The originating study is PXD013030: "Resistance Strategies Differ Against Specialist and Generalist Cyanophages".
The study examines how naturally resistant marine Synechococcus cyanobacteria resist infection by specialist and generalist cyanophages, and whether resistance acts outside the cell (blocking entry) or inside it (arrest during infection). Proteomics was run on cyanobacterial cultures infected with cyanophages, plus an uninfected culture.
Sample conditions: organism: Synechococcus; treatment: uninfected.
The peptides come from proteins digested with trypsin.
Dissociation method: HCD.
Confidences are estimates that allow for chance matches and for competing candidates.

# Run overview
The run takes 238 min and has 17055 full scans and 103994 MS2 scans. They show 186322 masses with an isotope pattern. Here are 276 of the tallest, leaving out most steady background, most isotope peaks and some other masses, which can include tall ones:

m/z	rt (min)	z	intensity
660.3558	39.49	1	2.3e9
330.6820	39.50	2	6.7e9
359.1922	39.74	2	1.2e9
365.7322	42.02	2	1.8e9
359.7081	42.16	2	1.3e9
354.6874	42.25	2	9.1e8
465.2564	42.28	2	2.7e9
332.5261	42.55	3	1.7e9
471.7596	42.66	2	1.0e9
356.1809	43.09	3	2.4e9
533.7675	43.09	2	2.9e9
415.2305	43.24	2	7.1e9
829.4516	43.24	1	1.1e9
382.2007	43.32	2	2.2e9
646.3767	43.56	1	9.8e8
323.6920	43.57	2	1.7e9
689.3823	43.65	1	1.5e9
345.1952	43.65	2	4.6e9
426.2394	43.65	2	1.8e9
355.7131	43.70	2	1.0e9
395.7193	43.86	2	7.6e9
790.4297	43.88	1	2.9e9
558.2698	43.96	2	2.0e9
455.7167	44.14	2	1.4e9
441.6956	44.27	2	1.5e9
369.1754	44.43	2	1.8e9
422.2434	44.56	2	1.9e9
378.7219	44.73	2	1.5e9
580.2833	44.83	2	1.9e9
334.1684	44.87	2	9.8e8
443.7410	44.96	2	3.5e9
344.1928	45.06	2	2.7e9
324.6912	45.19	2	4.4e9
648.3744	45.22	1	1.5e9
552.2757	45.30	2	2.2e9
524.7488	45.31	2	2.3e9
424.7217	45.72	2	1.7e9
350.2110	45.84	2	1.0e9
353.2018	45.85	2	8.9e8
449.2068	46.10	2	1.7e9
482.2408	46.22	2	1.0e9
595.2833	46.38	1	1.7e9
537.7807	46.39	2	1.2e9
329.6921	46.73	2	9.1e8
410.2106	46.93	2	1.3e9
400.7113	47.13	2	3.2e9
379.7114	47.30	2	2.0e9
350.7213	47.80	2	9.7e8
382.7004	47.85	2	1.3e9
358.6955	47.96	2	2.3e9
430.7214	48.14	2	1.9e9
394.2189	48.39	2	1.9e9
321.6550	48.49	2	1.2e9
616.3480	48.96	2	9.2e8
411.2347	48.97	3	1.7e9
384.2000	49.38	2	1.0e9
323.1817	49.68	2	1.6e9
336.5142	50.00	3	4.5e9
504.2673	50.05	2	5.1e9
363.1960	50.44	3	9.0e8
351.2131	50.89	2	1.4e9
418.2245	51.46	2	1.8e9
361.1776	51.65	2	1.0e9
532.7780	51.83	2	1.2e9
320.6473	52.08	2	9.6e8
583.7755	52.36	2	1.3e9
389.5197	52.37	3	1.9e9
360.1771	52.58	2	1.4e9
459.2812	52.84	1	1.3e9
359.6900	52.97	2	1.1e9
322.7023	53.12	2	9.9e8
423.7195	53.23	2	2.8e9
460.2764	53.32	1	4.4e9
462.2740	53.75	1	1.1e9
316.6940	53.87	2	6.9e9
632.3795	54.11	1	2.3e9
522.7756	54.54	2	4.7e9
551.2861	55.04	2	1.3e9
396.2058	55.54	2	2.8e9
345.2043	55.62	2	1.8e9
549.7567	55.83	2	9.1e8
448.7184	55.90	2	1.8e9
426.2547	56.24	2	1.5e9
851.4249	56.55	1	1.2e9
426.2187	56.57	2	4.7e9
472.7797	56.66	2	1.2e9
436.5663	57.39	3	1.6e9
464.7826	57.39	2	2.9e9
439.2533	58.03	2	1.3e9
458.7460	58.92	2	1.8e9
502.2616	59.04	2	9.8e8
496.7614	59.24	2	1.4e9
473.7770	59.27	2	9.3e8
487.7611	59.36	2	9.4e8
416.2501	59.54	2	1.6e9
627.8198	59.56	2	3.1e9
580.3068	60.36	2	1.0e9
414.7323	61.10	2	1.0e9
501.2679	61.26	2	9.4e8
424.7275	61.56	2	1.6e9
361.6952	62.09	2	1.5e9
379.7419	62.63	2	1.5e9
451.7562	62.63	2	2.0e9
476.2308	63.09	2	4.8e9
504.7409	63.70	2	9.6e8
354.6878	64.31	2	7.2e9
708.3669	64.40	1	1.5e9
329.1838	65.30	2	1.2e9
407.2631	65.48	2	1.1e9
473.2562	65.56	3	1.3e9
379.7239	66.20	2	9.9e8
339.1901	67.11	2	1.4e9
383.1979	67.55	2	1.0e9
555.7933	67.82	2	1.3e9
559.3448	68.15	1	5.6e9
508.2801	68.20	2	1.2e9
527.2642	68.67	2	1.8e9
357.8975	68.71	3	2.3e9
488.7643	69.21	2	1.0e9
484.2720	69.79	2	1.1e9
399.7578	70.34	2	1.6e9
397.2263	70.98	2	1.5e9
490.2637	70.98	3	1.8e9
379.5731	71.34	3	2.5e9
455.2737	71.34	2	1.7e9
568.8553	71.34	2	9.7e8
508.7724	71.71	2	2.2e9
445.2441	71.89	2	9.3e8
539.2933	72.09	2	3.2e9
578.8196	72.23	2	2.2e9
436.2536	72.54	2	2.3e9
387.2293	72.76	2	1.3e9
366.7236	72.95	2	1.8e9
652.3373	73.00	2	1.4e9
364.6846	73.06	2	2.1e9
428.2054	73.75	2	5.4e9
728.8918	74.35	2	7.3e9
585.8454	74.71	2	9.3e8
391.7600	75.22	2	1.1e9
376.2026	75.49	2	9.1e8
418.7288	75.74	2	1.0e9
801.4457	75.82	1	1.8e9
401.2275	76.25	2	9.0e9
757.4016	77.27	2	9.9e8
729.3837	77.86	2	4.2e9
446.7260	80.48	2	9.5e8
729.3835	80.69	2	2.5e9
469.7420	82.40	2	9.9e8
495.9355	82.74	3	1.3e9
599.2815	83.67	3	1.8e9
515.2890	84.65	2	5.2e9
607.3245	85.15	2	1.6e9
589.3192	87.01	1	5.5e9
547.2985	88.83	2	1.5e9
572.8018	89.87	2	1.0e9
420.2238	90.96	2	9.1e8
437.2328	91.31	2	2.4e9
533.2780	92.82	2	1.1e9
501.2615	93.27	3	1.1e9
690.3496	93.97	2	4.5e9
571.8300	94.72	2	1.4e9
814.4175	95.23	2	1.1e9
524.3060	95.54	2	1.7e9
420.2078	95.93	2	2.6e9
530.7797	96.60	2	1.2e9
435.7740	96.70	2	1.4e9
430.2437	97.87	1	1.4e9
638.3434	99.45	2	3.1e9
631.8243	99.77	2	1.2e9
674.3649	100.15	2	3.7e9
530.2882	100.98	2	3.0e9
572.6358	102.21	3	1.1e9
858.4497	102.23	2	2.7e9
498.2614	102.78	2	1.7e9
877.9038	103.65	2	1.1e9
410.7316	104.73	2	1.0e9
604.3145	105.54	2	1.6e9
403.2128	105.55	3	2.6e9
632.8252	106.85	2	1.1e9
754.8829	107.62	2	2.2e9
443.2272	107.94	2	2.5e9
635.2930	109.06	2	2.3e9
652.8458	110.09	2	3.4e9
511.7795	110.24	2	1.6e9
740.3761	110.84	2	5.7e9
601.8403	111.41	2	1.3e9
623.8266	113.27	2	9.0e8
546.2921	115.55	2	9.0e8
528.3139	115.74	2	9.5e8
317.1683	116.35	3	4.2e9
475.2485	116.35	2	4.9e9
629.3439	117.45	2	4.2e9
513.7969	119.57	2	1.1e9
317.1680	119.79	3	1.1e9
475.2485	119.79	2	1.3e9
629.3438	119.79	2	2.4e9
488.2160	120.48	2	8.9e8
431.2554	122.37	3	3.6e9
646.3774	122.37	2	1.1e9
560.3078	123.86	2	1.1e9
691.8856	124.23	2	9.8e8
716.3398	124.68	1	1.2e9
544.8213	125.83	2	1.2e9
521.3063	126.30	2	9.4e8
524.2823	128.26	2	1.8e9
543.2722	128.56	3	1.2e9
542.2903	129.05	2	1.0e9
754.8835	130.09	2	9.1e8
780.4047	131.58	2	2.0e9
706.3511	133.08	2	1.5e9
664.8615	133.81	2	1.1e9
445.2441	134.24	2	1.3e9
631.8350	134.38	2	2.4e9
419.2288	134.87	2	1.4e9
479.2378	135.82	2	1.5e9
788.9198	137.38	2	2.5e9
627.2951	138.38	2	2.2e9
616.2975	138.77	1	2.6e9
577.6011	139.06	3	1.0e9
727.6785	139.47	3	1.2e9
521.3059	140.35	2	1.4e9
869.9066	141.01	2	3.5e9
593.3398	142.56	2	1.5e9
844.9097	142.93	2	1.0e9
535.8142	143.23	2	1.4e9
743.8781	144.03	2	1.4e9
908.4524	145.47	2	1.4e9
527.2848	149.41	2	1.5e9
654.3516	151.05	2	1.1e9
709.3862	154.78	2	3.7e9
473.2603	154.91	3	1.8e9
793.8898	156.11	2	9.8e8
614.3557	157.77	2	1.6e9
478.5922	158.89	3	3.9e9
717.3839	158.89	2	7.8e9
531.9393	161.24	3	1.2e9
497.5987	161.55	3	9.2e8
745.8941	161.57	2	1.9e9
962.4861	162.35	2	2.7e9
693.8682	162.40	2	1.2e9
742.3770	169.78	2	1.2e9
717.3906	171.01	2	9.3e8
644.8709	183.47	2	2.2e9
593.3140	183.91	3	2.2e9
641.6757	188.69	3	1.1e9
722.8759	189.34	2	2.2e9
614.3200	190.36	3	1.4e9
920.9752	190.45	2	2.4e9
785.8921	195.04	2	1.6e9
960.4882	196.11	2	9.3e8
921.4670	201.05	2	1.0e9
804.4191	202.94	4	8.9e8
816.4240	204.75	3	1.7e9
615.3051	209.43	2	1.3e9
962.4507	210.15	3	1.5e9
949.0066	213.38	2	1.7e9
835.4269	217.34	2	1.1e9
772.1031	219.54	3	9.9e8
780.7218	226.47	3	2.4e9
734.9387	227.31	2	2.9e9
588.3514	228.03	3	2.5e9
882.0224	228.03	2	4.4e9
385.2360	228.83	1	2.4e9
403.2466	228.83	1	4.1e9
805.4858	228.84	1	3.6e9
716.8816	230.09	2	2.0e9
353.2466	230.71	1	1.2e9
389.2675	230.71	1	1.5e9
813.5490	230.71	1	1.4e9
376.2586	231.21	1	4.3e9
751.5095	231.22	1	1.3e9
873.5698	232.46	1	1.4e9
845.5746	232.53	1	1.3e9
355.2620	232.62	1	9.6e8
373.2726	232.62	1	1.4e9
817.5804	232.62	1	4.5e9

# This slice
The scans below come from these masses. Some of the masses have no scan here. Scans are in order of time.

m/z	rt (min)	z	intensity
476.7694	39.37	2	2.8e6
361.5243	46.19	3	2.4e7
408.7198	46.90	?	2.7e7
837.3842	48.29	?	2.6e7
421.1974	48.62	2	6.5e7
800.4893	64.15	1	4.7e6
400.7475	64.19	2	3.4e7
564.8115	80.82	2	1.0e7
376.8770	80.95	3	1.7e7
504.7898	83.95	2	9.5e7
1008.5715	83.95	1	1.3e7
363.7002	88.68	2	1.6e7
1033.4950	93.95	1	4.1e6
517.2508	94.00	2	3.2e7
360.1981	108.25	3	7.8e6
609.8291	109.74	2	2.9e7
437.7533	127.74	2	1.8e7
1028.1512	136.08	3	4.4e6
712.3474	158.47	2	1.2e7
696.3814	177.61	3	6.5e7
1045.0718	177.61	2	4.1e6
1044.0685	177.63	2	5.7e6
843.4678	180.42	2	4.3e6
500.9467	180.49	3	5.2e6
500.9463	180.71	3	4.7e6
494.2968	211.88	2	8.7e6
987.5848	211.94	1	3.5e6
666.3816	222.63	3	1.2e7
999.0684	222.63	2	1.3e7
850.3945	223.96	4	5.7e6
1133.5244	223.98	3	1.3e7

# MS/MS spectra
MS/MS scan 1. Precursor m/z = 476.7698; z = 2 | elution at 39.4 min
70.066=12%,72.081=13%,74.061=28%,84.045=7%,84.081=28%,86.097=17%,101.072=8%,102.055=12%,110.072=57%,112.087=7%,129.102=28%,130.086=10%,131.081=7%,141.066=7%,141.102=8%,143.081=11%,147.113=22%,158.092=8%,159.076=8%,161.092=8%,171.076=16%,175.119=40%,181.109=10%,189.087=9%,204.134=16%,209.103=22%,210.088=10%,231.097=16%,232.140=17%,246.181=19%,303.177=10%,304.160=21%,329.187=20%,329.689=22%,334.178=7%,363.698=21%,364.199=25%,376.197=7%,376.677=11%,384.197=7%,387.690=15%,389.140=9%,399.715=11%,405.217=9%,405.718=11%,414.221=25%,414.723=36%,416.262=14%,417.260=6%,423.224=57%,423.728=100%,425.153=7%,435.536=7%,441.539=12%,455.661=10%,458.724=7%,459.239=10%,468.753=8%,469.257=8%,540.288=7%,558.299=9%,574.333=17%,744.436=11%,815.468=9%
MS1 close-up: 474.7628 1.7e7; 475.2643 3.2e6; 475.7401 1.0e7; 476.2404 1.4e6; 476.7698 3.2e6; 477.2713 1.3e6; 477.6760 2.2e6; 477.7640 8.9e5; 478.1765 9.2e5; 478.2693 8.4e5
Fragment matches:
y1 +R	175.12
y6	744.44
y7 +A	815.47
b2 +HA	209.10
y1-NH3	158.09
a2	181.11
V immonium	72.08
H immonium	110.07
R-NH3 immonium	112.09
Peptide matches:
1. HADAVVK(cam)R (prob. 0.20)
2. HAD(cam)AVVKR (prob. 0.10)
The peaks do not settle the modification site.

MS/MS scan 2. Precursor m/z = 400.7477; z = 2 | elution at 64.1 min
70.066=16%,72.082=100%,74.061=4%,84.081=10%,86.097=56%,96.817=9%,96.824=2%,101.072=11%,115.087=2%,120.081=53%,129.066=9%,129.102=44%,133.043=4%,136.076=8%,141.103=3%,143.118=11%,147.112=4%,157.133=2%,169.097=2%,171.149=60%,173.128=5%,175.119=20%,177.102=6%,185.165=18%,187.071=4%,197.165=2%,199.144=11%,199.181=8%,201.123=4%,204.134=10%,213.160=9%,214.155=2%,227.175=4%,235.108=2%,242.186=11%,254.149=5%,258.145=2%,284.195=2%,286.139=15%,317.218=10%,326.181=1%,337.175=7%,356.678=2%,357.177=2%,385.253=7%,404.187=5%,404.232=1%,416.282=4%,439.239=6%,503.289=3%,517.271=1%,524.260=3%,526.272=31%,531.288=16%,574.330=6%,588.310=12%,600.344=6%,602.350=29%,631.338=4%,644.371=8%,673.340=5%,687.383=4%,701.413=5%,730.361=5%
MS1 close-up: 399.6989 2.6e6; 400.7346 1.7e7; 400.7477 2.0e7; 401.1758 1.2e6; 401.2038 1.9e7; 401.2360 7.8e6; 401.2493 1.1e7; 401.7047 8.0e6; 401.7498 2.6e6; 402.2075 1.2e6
Fragment matches:
y1 +K	147.11
y2 +G	204.13
y3 +L	317.22
y4 +V	416.28
y6 +GE	602.35
y7 +V	701.41
b2 +VV	199.14
y1-H2O	129.10
a2	171.15
internal-VGE	286.14
V immonium	72.08
K-NH3 immonium	84.08
L/I immonium	86.10
Peptide matches:
1. VVGEVLGK (prob. 0.99)

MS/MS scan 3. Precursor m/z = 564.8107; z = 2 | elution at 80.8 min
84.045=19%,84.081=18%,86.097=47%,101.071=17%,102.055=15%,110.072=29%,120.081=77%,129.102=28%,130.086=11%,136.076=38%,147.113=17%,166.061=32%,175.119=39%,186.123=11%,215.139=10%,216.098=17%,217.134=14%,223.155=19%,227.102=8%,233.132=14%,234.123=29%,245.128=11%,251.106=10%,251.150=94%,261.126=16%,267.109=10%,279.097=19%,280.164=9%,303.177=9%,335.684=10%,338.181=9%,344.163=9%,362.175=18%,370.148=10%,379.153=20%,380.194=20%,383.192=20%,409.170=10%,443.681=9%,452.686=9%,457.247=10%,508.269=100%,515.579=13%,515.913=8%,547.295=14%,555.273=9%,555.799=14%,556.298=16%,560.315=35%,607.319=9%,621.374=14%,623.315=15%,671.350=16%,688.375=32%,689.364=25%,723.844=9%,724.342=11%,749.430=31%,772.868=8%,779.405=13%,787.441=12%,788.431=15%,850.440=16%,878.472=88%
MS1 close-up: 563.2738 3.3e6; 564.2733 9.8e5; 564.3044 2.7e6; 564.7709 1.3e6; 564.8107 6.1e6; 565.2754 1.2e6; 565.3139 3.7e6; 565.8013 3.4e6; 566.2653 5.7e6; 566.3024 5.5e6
Fragment matches:
y1 +R	175.12
y2 +Y	338.18
y5 +GLI	621.37
y6 +Q	749.43
y7 +E	878.47
y8(2+) +H	508.27
b2 +LH	251.15
b3 +E	380.19
a2	223.16
parent-NH3(2+)	556.30
internal-HE	267.11
E-H2O immonium	84.05
L/I immonium	86.10
Q immonium	101.07
E immonium	102.06
H immonium	110.07
Y immonium	136.08
Peptide matches:
1. LHEQGLIYR (prob. 0.99)

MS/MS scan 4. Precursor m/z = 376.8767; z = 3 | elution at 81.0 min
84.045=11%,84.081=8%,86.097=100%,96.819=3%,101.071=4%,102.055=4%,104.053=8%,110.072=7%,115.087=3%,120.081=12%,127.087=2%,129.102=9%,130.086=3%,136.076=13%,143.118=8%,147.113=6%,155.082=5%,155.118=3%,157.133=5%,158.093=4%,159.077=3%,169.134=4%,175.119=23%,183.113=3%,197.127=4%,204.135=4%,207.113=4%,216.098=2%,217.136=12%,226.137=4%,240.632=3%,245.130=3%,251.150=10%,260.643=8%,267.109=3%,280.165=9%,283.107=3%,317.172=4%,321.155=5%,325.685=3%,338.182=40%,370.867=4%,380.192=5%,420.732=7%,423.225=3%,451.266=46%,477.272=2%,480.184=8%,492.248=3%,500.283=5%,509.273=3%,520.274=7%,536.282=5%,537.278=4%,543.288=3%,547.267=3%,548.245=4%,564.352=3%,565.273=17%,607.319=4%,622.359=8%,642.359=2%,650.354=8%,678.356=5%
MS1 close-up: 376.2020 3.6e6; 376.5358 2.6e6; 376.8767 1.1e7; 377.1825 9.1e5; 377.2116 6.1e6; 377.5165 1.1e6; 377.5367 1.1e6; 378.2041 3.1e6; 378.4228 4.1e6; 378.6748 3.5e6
Same neutral mass as scan 3, in a different charge state and at about the same time. Shared peaks include that scan's b2, b3, y1 and y2.
Fragment matches:
y1 +R	175.12
y2 +Y	338.18
y3 +I	451.27
y3(2+)	226.14
y4 +L	564.35
b2 +LH	251.15
b3 +E	380.19
b5 +QG	565.27
b6 +L	678.36
y1-NH3	158.09
y2-NH3	321.16
b5-H2O	547.27
b5-NH3	548.25
a5	537.28
internal-HE	267.11
E-H2O immonium	84.05
L/I immonium	86.10
Q immonium	101.07
E immonium	102.06
H immonium	110.07
Y immonium	136.08
Peptide matches:
1. LHEQGLIYR (prob. 0.99)

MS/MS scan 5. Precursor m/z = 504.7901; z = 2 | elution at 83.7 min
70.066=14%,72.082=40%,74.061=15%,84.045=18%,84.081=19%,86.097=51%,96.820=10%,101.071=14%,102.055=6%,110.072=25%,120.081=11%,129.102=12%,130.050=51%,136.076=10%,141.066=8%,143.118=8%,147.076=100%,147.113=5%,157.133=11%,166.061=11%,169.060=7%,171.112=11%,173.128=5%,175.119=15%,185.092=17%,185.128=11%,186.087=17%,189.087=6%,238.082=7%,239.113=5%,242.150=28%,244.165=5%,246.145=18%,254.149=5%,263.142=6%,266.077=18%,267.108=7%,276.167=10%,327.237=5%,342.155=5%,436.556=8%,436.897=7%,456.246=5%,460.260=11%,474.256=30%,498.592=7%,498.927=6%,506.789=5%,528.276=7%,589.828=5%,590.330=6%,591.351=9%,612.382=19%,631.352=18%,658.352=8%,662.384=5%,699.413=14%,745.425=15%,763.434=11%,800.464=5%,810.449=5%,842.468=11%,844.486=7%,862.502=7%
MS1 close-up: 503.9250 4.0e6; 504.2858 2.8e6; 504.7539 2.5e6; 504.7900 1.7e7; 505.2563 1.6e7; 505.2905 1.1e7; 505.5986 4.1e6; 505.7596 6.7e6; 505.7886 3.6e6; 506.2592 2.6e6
Fragment matches:
y1 +Q	147.08
y2 +V	246.15
b5	591.35
b6 +A	662.38
b7 +T	763.43
b8 +V	862.50
y1-NH3	130.05
b7-H2O	745.43
b8-H2O	844.49
V immonium	72.08
T immonium	74.06
Q-NH3 immonium	84.05
K-NH3 immonium	84.08
L/I immonium	86.10
Q immonium	101.07
Y immonium	136.08
Peptide matches:
1. KLSYVATVQ (prob. 0.98)

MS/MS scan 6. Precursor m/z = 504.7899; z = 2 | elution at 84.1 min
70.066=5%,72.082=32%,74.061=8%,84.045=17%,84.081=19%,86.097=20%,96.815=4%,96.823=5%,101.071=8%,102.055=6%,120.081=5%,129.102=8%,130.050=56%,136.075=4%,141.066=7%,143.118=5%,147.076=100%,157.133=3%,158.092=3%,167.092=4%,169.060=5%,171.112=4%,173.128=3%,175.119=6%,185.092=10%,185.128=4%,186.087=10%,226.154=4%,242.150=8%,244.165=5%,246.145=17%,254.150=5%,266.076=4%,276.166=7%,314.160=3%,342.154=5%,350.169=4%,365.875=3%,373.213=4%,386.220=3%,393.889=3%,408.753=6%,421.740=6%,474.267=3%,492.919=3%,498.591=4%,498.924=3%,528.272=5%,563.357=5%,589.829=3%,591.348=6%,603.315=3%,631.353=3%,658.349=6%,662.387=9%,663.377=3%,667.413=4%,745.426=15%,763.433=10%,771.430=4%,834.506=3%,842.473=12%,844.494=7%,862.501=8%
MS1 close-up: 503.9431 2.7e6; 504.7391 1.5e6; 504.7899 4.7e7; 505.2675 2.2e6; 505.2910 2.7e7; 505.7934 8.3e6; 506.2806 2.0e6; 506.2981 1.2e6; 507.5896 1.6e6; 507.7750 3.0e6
The same precursor as scan 5 and at about the same time. The peaks in common include that scan's b5, b6, b7, b8, y1 and y2.
Fragment matches:
y1 +Q	147.08
y2 +V	246.15
b5	591.35
b6 +A	662.39
b7 +T	763.43
b8 +V	862.50
y1-NH3	130.05
b4-H2O	474.27
b7-H2O	745.43
b7-H2O(2+)	373.21
b8-H2O	844.49
a5	563.36
a8	834.51
internal-VA-CO	143.12
internal-VA	171.11
internal-SYV	350.17
V immonium	72.08
T immonium	74.06
Q-NH3 immonium	84.05
K-NH3 immonium	84.08
L/I immonium	86.10
Q immonium	101.07
Y immonium	136.08
Peptide matches:
1. KLSYVATVQ (prob. 0.95)

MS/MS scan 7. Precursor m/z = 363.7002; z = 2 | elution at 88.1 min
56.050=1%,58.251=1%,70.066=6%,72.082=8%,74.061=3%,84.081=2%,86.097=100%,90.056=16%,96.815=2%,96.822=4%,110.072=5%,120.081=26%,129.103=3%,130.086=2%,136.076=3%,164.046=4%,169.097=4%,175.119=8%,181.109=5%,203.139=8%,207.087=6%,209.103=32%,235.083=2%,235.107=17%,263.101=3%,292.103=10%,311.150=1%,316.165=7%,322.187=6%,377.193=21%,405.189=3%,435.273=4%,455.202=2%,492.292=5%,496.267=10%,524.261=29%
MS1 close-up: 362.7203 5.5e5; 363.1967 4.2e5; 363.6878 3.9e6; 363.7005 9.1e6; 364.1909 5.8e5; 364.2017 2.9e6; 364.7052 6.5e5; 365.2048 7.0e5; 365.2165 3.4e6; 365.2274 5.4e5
Fragment matches:
y1 +A	90.06
y2 +L	203.14
b2 +HA	209.10
b4 +PA	377.19
b5 +F	524.26
a2	181.11
a5	496.27
internal-AP	169.10
internal-PAF	316.17
P immonium	70.07
L/I immonium	86.10
H immonium	110.07
F immonium	120.08
Peptide matches:
1. HAPAFLA (prob. 0.85)

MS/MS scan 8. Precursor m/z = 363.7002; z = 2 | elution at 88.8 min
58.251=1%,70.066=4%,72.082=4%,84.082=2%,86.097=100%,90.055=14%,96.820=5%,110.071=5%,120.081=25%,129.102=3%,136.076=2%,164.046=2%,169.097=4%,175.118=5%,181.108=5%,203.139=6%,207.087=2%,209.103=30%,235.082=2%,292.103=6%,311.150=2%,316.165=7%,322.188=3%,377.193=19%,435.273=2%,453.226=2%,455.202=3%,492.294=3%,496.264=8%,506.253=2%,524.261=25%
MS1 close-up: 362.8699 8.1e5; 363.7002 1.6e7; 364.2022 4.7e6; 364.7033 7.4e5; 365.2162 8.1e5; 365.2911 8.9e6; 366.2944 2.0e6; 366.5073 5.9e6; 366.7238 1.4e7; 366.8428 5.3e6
The same precursor as scan 7. Recurring here: scan 7's b2, b4, b5, y1 and y2.
Fragment matches:
y1 +A	90.06
y2 +L	203.14
b2 +HA	209.10
b4 +PA	377.19
b5 +F	524.26
b5-H2O	506.25
a2	181.11
a5	496.26
internal-AP	169.10
internal-PAF	316.17
P immonium	70.07
L/I immonium	86.10
H immonium	110.07
F immonium	120.08
Peptide matches:
1. HAPAFLA (prob. 0.90)

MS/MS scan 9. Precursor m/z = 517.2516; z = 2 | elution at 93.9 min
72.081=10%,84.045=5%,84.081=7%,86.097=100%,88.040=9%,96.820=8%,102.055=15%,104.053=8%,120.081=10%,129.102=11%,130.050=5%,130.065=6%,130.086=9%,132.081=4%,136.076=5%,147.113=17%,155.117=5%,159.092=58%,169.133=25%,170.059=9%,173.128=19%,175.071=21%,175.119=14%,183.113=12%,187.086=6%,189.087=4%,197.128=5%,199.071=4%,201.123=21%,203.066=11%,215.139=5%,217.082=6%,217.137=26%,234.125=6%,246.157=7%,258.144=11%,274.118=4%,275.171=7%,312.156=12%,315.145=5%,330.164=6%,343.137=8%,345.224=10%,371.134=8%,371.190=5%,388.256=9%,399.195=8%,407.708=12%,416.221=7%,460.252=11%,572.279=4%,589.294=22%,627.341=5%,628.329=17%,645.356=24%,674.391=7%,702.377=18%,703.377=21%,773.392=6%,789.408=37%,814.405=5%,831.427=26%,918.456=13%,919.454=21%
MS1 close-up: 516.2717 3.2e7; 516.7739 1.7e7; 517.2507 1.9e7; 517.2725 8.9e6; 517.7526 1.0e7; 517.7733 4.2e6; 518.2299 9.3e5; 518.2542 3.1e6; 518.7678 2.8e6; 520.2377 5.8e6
Fragment matches:
y1 +K	147.11
y2 +Q	275.17
y3 +L	388.26
y5 +QE	645.36
y6 +W	831.43
y6(2+)	416.22
b2 +DS	203.07
y1-H2O	129.10
y1-NH3	130.09
y2-NH3	258.14
y5-H2O	627.34
y5-NH3	628.33
y6-NH3	814.41
y6-NH3(2+)	407.71
b3-H2O	371.13
a1	88.04
a2	175.07
internal-SW	274.12
internal-WQ	315.15
internal-QEL	371.19
E-H2O immonium	84.05
K-NH3 immonium	84.08
L/I immonium	86.10
E immonium	102.06
W immonium	159.09
Peptide matches:
1. DSWQELQK (prob. 0.99)
Likely co-fragmented peptide: LSELEDVAR (2+), giving y1 175.12, b2 201.12, y2 246.16, b3 330.16, y3 345.22, y4 460.25, y5 589.29, y6 702.38, y8 918.46

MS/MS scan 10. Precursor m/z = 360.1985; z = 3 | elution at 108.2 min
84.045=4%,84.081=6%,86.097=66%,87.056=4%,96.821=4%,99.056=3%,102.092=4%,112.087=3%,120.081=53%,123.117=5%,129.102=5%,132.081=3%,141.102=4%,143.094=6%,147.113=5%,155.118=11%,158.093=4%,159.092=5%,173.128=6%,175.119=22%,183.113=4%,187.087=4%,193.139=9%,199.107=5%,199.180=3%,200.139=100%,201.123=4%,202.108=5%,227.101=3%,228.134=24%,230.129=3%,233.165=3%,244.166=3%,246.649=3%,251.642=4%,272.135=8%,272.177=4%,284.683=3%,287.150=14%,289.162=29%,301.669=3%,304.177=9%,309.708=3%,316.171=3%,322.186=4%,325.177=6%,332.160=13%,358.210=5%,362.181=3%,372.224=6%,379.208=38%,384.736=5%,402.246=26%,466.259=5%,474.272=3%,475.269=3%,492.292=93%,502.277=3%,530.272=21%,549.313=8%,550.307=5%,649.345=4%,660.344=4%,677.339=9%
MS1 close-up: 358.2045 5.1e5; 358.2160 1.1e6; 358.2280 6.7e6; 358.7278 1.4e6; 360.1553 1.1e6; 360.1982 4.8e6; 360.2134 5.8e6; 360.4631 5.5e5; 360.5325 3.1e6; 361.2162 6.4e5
Fragment matches:
y1 +R	175.12
y2 +N	289.16
y3 +L	402.25
y4 +F	549.31
y7(2+) +RPE	466.26
b2 +FR	304.18
b4 +PE	530.27
b5 +F	677.34
y1-NH3	158.09
y2-NH3	272.14
y5-H2O	660.34
b2-NH3	287.15
a4	502.28
a5	649.35
internal-PE-CO	199.11
internal-LN-CO	200.14
internal-PE	227.10
internal-LN	228.13
E-H2O immonium	84.05
L/I immonium	86.10
N immonium	87.06
R-NH3 immonium	112.09
F immonium	120.08
Peptide matches:
1. FRPEFLNR (prob. 0.99)

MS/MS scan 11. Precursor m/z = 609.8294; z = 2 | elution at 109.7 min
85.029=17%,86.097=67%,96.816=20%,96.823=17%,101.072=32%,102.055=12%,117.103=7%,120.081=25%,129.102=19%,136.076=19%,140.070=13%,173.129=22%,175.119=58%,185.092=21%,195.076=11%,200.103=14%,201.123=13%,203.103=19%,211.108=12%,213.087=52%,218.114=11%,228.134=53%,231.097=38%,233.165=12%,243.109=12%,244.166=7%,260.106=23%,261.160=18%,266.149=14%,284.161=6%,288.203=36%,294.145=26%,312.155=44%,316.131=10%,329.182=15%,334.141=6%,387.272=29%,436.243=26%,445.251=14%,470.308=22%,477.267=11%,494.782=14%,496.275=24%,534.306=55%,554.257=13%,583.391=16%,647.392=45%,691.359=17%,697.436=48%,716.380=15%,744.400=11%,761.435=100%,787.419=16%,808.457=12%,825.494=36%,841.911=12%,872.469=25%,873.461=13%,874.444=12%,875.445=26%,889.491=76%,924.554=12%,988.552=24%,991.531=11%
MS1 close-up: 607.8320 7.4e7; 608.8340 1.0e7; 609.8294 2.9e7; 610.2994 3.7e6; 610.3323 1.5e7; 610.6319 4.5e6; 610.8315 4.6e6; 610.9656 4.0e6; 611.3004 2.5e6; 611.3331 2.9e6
Fragment matches:
y1 +R	175.12
y2 +L	288.20
y3 +V	387.27
y4 +M(ox)	534.31
y5 +I	647.39
y6 +N	761.44
y7 +Q	889.49
y7(2+)	445.25
y8 +V	988.55
y8(2+)	494.78
b2 +ET	231.10
y4-CH4SO	470.31
y5-CH4SO	583.39
y6-CH4SO	697.44
y6-NH3	744.40
y7-CH4SO	825.49
y7-NH3	872.47
b2-H2O	213.09
b3-H2O	312.16
b5-H2O	554.26
a1	102.06
a2	203.10
internal-TV-CO	173.13
internal-TV	201.12
internal-VQ	228.13
internal-QN	243.11
internal-TVQ	329.18
L/I immonium	86.10
Q immonium	101.07
Peptide matches:
1. ETVQNIM(ox)VLR (prob. 0.99)

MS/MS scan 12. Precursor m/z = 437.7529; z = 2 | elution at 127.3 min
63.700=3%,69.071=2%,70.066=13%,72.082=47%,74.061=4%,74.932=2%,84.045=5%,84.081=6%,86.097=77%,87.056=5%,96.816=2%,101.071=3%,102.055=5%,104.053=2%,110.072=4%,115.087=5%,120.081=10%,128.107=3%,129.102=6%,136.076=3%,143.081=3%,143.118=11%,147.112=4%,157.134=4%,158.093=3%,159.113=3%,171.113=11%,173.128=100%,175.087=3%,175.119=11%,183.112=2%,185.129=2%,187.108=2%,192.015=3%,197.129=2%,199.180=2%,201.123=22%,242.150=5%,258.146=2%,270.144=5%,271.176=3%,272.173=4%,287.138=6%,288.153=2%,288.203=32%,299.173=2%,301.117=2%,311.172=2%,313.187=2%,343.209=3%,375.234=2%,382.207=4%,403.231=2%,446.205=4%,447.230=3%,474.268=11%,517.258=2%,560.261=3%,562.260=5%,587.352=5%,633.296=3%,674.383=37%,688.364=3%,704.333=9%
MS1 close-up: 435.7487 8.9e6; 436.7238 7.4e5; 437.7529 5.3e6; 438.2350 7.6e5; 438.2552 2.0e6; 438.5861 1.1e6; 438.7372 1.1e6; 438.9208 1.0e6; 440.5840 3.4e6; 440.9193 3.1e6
Fragment matches:
y1 +R	175.12
y2 +L	288.20
y3 +D	403.23
y4 +A	474.27
y5 +I	587.35
y6 +S	674.38
b2 +SI	201.12
b3 +S	288.15
y1-NH3	158.09
y2-NH3	271.18
b2-H2O	183.11
b3-H2O	270.14
a2	173.13
internal-IA-CO	157.13
internal-IA	185.13
L/I immonium	86.10
Peptide matches:
1. SISIADLR (prob. 0.99)

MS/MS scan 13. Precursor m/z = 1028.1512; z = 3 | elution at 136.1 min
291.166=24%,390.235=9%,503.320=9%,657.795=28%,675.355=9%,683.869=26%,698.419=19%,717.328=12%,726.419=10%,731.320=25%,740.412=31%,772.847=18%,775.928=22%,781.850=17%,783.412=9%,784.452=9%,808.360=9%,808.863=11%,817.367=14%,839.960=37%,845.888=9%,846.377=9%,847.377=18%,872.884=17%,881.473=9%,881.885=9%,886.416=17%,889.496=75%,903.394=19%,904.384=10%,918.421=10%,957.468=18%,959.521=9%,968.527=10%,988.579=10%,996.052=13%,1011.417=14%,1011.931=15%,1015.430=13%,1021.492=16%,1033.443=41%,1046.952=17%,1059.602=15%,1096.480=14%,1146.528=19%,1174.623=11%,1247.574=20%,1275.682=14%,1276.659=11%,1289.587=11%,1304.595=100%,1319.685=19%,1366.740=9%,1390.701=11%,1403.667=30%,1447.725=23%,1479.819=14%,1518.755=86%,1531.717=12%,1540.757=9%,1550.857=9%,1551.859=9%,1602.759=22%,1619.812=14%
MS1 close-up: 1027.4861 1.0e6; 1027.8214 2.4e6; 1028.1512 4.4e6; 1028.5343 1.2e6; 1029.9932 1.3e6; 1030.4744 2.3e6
Fragment matches:
y3 +SGK	291.17
y4 +V	390.24
y5 +L	503.32
y9	889.50
y10 +V	988.58
y11 +A	1059.60
y12 +D	1174.62
y13 +T	1275.68
y14 +D	1390.70
y15 +G	1447.73
y16 +A	1518.76
y17 +T	1619.81
b7	886.42
b11(2+)	657.80
b12(2+) +F	731.32
b13(2+) +T	781.85
b14(2+) +A	817.37
b15(2+) +G	845.89
b16(2+) +D	903.39
b18(2+) +TD	1011.42
b19(2+) +A	1046.95
b20(2+) +V	1096.48
b24(2+)	1289.59
y17-NH3	1602.76
b13-H2O(2+)	772.85
b14-H2O(2+)	808.36
b14-NH3(2+)	808.86
parent-H2O(3+)	1021.49
Peptide matches:
1. RSFEQTHGENQFTAGDTDAVGTEVLVSGK isolated at M+2 (prob. 0.90)

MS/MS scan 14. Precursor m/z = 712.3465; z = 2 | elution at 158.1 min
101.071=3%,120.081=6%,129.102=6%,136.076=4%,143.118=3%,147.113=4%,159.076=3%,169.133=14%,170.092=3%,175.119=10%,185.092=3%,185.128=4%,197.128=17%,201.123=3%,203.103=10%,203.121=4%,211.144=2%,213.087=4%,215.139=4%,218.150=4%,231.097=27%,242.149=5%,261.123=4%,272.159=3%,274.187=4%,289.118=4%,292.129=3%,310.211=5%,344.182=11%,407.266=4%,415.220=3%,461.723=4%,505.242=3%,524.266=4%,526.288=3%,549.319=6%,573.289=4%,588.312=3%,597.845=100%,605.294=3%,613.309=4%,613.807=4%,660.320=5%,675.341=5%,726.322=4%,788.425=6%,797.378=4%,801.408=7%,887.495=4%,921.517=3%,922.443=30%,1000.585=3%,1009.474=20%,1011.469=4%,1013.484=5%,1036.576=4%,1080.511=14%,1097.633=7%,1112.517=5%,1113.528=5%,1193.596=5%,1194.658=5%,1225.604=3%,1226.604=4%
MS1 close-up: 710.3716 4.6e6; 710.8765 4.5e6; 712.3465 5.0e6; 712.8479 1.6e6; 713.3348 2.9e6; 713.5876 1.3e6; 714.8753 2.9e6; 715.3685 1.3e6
Fragment matches:
y1 +R	175.12
y4 +FMA	524.27
y6 +SD	726.32
y8 +PV	922.44
y8(2+)	461.72
y9 +S	1009.47
y9(2+)	505.24
y10 +A	1080.51
y11 +L	1193.60
b2 +TE	231.10
b3 +L	344.18
b4 +A	415.22
b2-H2O	213.09
a2	203.10
internal-LAS	272.16
F immonium	120.08
Peptide matches:
1. TELASPVSDFMAR (prob. 0.99)
Likely co-fragmented peptide: MVPPLVISANEVR (2+), giving y2 274.19, y5 588.31, y6 675.34, y7 788.43, y8 887.50, y10 1097.63

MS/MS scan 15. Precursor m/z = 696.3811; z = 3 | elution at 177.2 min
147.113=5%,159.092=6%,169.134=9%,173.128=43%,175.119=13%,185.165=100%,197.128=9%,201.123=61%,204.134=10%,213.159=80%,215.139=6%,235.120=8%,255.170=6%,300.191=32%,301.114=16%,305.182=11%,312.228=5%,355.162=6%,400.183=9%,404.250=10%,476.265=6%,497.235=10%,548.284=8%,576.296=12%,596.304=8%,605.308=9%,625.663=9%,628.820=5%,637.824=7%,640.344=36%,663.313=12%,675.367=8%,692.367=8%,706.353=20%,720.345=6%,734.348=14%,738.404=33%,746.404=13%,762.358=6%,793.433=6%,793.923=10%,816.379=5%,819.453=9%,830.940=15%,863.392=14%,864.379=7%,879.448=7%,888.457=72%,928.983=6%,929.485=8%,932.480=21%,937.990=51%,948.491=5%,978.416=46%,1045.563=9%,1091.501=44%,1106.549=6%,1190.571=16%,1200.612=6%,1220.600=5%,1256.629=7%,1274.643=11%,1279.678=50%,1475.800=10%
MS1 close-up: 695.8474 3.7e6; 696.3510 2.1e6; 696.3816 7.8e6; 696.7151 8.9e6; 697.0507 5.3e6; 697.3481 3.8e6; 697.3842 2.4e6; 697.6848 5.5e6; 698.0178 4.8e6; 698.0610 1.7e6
Fragment matches:
y1 +K	147.11
y2 +G	204.13
y3 +T	305.18
y4 +V	404.25
y6 +GD	576.30
y7 +V	675.37
y8 +A	746.40
y9 +W	932.48
y10 +L	1045.56
y12 +PH	1279.68
y12(2+)	640.34
y14 +PV	1475.80
y14(2+)	738.40
y16(2+) +GQ	830.94
y17(2+) +N(deam)	888.46
y18(2+) +V	937.99
y18(3+)	625.66
b2 +VL	213.16
b3 +V	312.23
y15-H2O(2+)	793.43
y15-NH3(2+)	793.92
y17-H2O(2+)	879.45
y18-H2O(2+)	928.98
y18-NH3(2+)	929.49
b7-NH3	692.37
a2	185.17
internal-PV-CO	169.13
internal-VT-CO	173.13
internal-PV	197.13
internal-VT	201.12
internal-PH	235.12
internal-N(deam)GQ	301.11
internal-VN(deam)GQ	400.18
W immonium	159.09
Peptide matches:
1. VLVN(deam)GQPVPHLWAVGDVTGK (prob. 0.99)

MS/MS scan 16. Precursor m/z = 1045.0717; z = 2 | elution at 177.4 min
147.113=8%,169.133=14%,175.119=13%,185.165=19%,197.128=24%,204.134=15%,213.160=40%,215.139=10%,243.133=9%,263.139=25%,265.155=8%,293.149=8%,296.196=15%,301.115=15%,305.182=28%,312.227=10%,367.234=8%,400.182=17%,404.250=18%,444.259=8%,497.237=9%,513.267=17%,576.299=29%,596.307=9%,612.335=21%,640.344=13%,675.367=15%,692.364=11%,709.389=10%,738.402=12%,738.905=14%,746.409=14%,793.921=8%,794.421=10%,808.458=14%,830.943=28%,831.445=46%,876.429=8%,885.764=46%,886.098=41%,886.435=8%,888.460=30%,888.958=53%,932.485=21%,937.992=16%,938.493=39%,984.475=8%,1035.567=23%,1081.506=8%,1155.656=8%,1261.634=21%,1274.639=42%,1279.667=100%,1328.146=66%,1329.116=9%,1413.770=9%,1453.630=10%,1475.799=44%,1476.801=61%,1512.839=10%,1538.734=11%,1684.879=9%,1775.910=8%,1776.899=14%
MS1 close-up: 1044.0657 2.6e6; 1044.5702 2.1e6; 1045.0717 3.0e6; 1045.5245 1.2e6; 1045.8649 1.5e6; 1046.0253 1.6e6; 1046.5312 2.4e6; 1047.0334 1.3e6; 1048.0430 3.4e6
Fragment matches:
y1 +K	147.11
y2 +G	204.13
y3 +T	305.18
y4 +V	404.25
y6 +GD	576.30
y7 +V	675.37
y8 +A	746.41
y9 +W	932.49
y12 +PHL	1279.67
y12(2+)	640.34
y14 +PV	1475.80
y14(2+)	738.40
y16(2+) +GQ	830.94
y17 +N(deam)	1775.91
y17(2+)	888.46
y18(2+) +V	937.99
b2 +VL	213.16
b3 +V	312.23
b6 +N(deam)GQ	612.34
b7 +P	709.39
b8 +V	808.46
b11 +PHL	1155.66
y15-NH3(2+)	793.92
b7-NH3	692.36
a2	185.17
internal-PV-CO	169.13
internal-PV	197.13
internal-N(deam)GQ	301.12
internal-VN(deam)GQ	400.18
y14(2+) isotope	738.91
y15-NH3(2+) isotope	794.42
y16(2+) isotope	831.45
y17(2+) isotope	888.96
y18(2+) isotope	938.49
y14 isotope	1476.80
y17 isotope	1776.90
Peptide matches:
1. VLVN(deam)GQPVPHLWAVGDVTGK isolated at M+2 (prob. 0.90)

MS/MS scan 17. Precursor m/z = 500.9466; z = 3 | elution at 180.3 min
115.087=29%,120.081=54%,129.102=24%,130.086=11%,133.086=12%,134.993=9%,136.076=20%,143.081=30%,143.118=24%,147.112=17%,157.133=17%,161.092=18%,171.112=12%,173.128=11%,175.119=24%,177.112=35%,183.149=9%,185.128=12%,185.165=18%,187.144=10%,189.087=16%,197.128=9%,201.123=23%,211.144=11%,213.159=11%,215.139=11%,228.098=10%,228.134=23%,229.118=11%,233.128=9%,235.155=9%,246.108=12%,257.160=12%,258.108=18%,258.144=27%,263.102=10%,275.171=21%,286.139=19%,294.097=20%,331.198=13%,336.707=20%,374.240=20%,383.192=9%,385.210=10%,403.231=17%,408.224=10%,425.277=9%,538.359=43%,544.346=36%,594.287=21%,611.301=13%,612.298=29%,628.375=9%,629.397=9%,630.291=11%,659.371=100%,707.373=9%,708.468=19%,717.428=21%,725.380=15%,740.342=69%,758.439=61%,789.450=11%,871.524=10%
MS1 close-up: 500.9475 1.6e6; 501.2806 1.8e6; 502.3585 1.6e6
Fragment matches:
y1 +K	147.11
y2 +Q	275.17
y3 +V	374.24
y5 +GL	544.35
y6 +N(deam)	659.37
y7 +V	758.44
y8 +L	871.52
b2 +AA	143.08
b3 +D	258.11
y1-H2O	129.10
y1-NH3	130.09
y2-H2O	257.16
y2-NH3	258.14
b7-H2O	612.30
b8-H2O	725.38
a2	115.09
internal-DLG	286.14
internal-LVN(deam)G	385.21
Peptide matches:
1. AADLGTTLVN(deam)GLVQK (prob. 0.99)

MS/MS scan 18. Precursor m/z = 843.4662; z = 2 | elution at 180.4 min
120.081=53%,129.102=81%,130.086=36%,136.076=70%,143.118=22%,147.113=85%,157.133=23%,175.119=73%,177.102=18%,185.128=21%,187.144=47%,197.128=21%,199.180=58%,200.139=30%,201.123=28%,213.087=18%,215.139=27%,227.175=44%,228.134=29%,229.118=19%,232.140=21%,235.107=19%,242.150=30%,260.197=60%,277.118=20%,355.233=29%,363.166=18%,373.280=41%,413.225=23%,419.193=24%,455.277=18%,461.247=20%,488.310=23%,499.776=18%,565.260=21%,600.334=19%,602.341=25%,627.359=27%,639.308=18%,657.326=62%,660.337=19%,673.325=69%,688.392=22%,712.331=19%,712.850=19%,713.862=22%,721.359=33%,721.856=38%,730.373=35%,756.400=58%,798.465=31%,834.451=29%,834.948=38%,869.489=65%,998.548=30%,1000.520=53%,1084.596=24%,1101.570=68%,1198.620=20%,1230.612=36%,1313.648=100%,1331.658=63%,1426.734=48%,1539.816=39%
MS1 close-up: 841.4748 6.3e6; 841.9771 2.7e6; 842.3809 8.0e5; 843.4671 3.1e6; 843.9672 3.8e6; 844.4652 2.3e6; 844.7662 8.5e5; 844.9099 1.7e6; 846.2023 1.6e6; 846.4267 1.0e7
Fragment matches:
y1 +K	147.11
y2 +L	260.20
y3 +L	373.28
y4 +D	488.31
y6 +AE	688.39
y10	1084.60
b2 +AI	185.13
b4 +NR	455.28
b5 +F	602.34
b7 +PV	798.47
b8 +A	869.49
b9 +E	998.55
b9(2+)	499.78
b11 +AE	1198.62
b12 +D	1313.65
b12(2+)	657.33
b13 +L	1426.73
b13(2+)	713.86
b14 +L	1539.82
y1-H2O	129.10
y1-NH3	130.09
y5-NH3	600.33
a2	157.13
parent-H2O(2+)	834.45
parent-NH3(2+)	834.95
internal-PV	197.13
internal-LL-CO	199.18
internal-IN-CO	200.14
internal-DL-CO	201.12
internal-LL	227.18
internal-IN	228.13
internal-DL	229.12
F immonium	120.08
Peptide matches:
1. AINRFPVAEAEDLLK (prob. 0.99)

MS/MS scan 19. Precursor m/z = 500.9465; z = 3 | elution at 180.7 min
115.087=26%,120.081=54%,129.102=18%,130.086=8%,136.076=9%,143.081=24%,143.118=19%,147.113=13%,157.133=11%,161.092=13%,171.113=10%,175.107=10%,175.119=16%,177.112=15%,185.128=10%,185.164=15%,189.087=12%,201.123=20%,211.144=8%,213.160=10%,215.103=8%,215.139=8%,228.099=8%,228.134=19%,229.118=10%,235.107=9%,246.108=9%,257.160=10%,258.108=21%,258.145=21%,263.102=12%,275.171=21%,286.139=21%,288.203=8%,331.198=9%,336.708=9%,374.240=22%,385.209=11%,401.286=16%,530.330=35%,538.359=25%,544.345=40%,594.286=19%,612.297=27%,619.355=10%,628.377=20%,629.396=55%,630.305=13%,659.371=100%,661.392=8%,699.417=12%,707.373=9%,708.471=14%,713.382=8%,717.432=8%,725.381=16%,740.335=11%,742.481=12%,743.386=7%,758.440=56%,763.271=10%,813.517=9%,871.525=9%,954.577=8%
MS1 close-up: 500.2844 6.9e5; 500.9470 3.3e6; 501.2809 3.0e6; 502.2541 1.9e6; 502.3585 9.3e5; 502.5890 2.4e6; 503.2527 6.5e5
Same precursor as scan 17 and at about the same time. The peaks in common include that scan's b3, y1, y2, y3, y5, y6, y7 and y8.
Fragment matches:
y1 +K	147.11
y2 +Q	275.17
y3 +V	374.24
y5 +GL	544.35
y6 +N(deam)	659.37
y7 +V	758.44
y8 +L	871.53
b2 +AA	143.08
b3 +D	258.11
b7	630.31
b8 +L	743.39
y1-H2O	129.10
y1-NH3	130.09
y2-H2O	257.16
y2-NH3	258.15
b7-H2O	612.30
b8-H2O	725.38
a2	115.09
internal-DLG	286.14
internal-LVN(deam)G	385.21
Peptide matches:
1. AADLGTTLVN(deam)GLVQK (prob. 0.99)

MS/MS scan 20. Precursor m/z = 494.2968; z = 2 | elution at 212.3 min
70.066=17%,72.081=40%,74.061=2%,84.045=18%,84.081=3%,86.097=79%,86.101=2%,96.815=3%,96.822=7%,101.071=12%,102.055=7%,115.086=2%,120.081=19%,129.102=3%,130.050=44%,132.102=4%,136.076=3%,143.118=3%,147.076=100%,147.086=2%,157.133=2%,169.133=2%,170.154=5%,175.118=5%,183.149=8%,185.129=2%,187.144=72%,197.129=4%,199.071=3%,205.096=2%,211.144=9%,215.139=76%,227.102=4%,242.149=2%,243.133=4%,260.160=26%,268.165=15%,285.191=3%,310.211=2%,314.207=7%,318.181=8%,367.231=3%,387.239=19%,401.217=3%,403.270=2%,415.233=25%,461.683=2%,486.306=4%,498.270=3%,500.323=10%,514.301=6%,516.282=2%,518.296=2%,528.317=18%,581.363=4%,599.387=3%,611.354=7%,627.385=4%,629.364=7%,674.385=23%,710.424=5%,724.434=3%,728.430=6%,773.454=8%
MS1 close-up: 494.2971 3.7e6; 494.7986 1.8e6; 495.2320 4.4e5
Fragment matches:
y1 +Q	147.08
y2 +L	260.16
y6	674.39
y7 +V	773.45
b2 +TI	215.14
b3 +V	314.21
b6 +PLG	581.36
b7 +F	728.43
y1-NH3	130.05
y2-H2O	242.15
y2-NH3	243.13
b2-H2O	197.13
b7-H2O	710.42
a1	74.06
a2	187.14
internal-PL-CO	183.15
internal-GF	205.10
internal-PL	211.14
internal-PLG	268.17
internal-IVP	310.21
internal-LGF	318.18
internal-VPLG	367.23
internal-PLGF	415.23
internal-PLGFL	528.32
P immonium	70.07
V immonium	72.08
Q-NH3 immonium	84.05
L/I immonium	86.10
Q immonium	101.07
F immonium	120.08
Peptide matches:
1. TIVPLGFLQ (prob. 0.98)

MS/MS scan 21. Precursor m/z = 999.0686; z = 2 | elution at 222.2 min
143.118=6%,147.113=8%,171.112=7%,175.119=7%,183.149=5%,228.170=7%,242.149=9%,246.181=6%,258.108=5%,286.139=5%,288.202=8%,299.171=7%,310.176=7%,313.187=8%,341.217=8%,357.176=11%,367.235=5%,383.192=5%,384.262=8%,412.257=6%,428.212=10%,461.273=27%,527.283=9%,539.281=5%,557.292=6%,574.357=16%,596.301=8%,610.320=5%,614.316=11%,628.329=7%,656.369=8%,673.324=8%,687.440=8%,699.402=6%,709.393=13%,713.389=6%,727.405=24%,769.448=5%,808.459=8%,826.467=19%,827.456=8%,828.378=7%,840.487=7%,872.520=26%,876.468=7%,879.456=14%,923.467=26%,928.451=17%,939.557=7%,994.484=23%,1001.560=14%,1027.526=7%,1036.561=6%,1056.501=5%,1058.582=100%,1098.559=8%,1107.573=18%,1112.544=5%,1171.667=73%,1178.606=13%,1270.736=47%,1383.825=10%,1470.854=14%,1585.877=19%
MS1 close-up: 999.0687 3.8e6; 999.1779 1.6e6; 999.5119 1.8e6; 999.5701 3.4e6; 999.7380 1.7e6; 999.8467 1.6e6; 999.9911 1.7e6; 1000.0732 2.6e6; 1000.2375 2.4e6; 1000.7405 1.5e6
Fragment matches:
y1 +K	147.11
y2 +V	246.18
y4 +SQ	461.27
y5 +L	574.36
y6 +I	687.44
y8 +GQ	872.52
y9 +E	1001.56
y10 +G	1058.58
y11 +L	1171.67
y12 +V	1270.74
y13 +L	1383.83
y14 +S	1470.85
y15 +D	1585.88
b2 +VA	171.11
b3 +A	242.15
b4 +G	299.17
b5 +L	412.26
b6 +D	527.28
b7 +S	614.32
b8 +L	727.41
b9 +V	826.47
b10 +L	939.56
y2-H2O	228.17
b7-H2O	596.30
b8-H2O	709.39
b9-H2O	808.46
a2	143.12
a5	384.26
a8	699.40
internal-GLD	286.14
internal-AAGL	313.19
internal-AGLD	357.18
internal-EGQI	428.21
Peptide matches:
1. VAAGLDSLVLGEGQILSQVK (prob. 0.99)

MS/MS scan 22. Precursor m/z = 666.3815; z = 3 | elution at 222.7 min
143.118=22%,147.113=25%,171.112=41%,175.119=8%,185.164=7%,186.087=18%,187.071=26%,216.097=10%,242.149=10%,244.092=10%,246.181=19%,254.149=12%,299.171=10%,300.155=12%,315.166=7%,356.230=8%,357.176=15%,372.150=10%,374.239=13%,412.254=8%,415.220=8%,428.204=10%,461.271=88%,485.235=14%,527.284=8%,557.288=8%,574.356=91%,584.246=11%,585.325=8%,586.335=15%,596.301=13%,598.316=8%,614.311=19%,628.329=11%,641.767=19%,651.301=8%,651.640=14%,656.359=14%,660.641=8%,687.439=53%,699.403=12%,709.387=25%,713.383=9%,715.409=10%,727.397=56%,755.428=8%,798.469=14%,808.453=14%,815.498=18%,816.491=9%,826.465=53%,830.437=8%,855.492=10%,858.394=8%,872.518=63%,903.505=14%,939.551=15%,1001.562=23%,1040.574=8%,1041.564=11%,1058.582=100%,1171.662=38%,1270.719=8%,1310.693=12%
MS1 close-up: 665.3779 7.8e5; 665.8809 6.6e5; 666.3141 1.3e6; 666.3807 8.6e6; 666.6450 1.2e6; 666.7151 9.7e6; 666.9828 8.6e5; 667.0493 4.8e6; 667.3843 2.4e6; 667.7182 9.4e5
Same neutral mass as scan 21, at another charge and at about the same time. Shared peaks include scan 21's y2, y4, y5, y6, y8, y9, y10 and y11.
Fragment matches:
y1 +K	147.11
y2 +V	246.18
y3 +Q	374.24
y4 +S	461.27
y5 +L	574.36
y6 +I	687.44
y7 +Q	815.50
y8 +G	872.52
y9 +E	1001.56
y10 +G	1058.58
y11 +L	1171.66
y11(2+)	586.34
b2 +VA	171.11
b3 +A	242.15
b4 +G	299.17
b5 +L	412.25
b6 +D	527.28
b7 +S	614.31
b8 +L	727.40
b9 +V	826.47
b10 +L	939.55
b14	1310.69
y3-H2O	356.23
y7-NH3	798.47
y8-NH3	855.49
y10-H2O	1040.57
y10-NH3	1041.56
b7-H2O	596.30
b8-H2O	709.39
b9-H2O	808.45
a2	143.12
a8	699.40
internal-GQ	186.09
internal-GE	187.07
internal-SQ	216.10
internal-GEG	244.09
internal-LGE	300.16
internal-SQV	315.17
internal-AGLD	357.18
internal-GEGQ	372.15
internal-DSLV	415.22
Peptide matches:
1. VAAGLDSLVLGEGQILSQVK (prob. 0.99)

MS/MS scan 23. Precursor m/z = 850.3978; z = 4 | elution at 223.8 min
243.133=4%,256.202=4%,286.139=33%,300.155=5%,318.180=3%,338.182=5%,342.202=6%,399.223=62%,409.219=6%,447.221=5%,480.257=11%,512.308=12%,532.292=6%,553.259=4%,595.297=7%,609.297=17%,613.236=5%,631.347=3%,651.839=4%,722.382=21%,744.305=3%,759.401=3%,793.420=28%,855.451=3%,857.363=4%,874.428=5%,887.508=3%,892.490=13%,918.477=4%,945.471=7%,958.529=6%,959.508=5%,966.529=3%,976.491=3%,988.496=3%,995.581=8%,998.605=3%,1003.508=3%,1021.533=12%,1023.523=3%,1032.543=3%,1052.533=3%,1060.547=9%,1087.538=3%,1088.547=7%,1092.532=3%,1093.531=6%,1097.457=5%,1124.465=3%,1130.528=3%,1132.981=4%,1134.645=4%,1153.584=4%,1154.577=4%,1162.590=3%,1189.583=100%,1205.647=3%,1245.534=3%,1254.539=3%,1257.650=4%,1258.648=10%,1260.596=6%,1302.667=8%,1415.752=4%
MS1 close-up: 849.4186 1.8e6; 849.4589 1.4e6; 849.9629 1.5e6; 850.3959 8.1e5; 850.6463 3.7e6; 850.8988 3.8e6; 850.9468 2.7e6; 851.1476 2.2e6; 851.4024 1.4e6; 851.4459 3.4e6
Fragment matches:
y2 +YR	338.18
y3 +A	409.22
y4 +A	480.26
y5 +E	609.30
y6 +I	722.38
y7 +A	793.42
y8 +V	892.49
y9 +E	1021.53
y11 +AL	1205.65
b5	613.24
b7 +PF	857.36
b13(2+)	744.31
b20(2+)	1097.46
b21(2+) +A	1132.98
y9-H2O	1003.51
b21-NH3(2+)	1124.47
b23-NH3(2+)	1245.53
internal-EVA	300.16
internal-LEV	342.20
Peptide matches:
1. VHSEC(cam)PFSSVNDQYAATGNEALEVAIEAAYR (prob. 0.90)

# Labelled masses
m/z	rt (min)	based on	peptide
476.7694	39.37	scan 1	HADAVVK(cam)R (only a guess)
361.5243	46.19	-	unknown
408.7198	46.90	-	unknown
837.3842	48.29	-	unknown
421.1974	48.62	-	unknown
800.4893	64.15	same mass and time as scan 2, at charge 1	VVGEVLGK
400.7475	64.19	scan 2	VVGEVLGK
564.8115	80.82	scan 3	LHEQGLIYR
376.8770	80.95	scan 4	LHEQGLIYR
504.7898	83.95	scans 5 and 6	KLSYVATVQ
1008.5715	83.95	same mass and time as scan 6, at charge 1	KLSYVATVQ
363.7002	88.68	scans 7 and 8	HAPAFLA
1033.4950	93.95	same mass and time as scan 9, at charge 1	DSWQELQK
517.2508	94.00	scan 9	DSWQELQK
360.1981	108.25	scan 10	FRPEFLNR
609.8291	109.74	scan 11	ETVQNIM(ox)VLR
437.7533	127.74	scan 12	SISIADLR
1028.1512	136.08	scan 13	RSFEQTHGENQFTAGDTDAVGTEVLVSGK isolated at M+2
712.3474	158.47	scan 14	TELASPVSDFMAR
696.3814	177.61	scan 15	VLVN(deam)GQPVPHLWAVGDVTGK
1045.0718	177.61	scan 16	VLVN(deam)GQPVPHLWAVGDVTGK isolated at M+2
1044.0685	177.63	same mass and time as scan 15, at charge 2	VLVN(deam)GQPVPHLWAVGDVTGK
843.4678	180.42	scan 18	AINRFPVAEAEDLLK
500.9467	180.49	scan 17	AADLGTTLVN(deam)GLVQK
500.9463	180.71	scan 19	AADLGTTLVN(deam)GLVQK
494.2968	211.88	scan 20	TIVPLGFLQ
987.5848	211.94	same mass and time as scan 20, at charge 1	TIVPLGFLQ
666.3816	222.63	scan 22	VAAGLDSLVLGEGQILSQVK
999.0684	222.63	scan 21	VAAGLDSLVLGEGQILSQVK
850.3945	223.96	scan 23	VHSEC(cam)PFSSVNDQYAATGNEALEVAIEAAYR
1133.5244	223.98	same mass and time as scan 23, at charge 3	VHSEC(cam)PFSSVNDQYAATGNEALEVAIEAAYR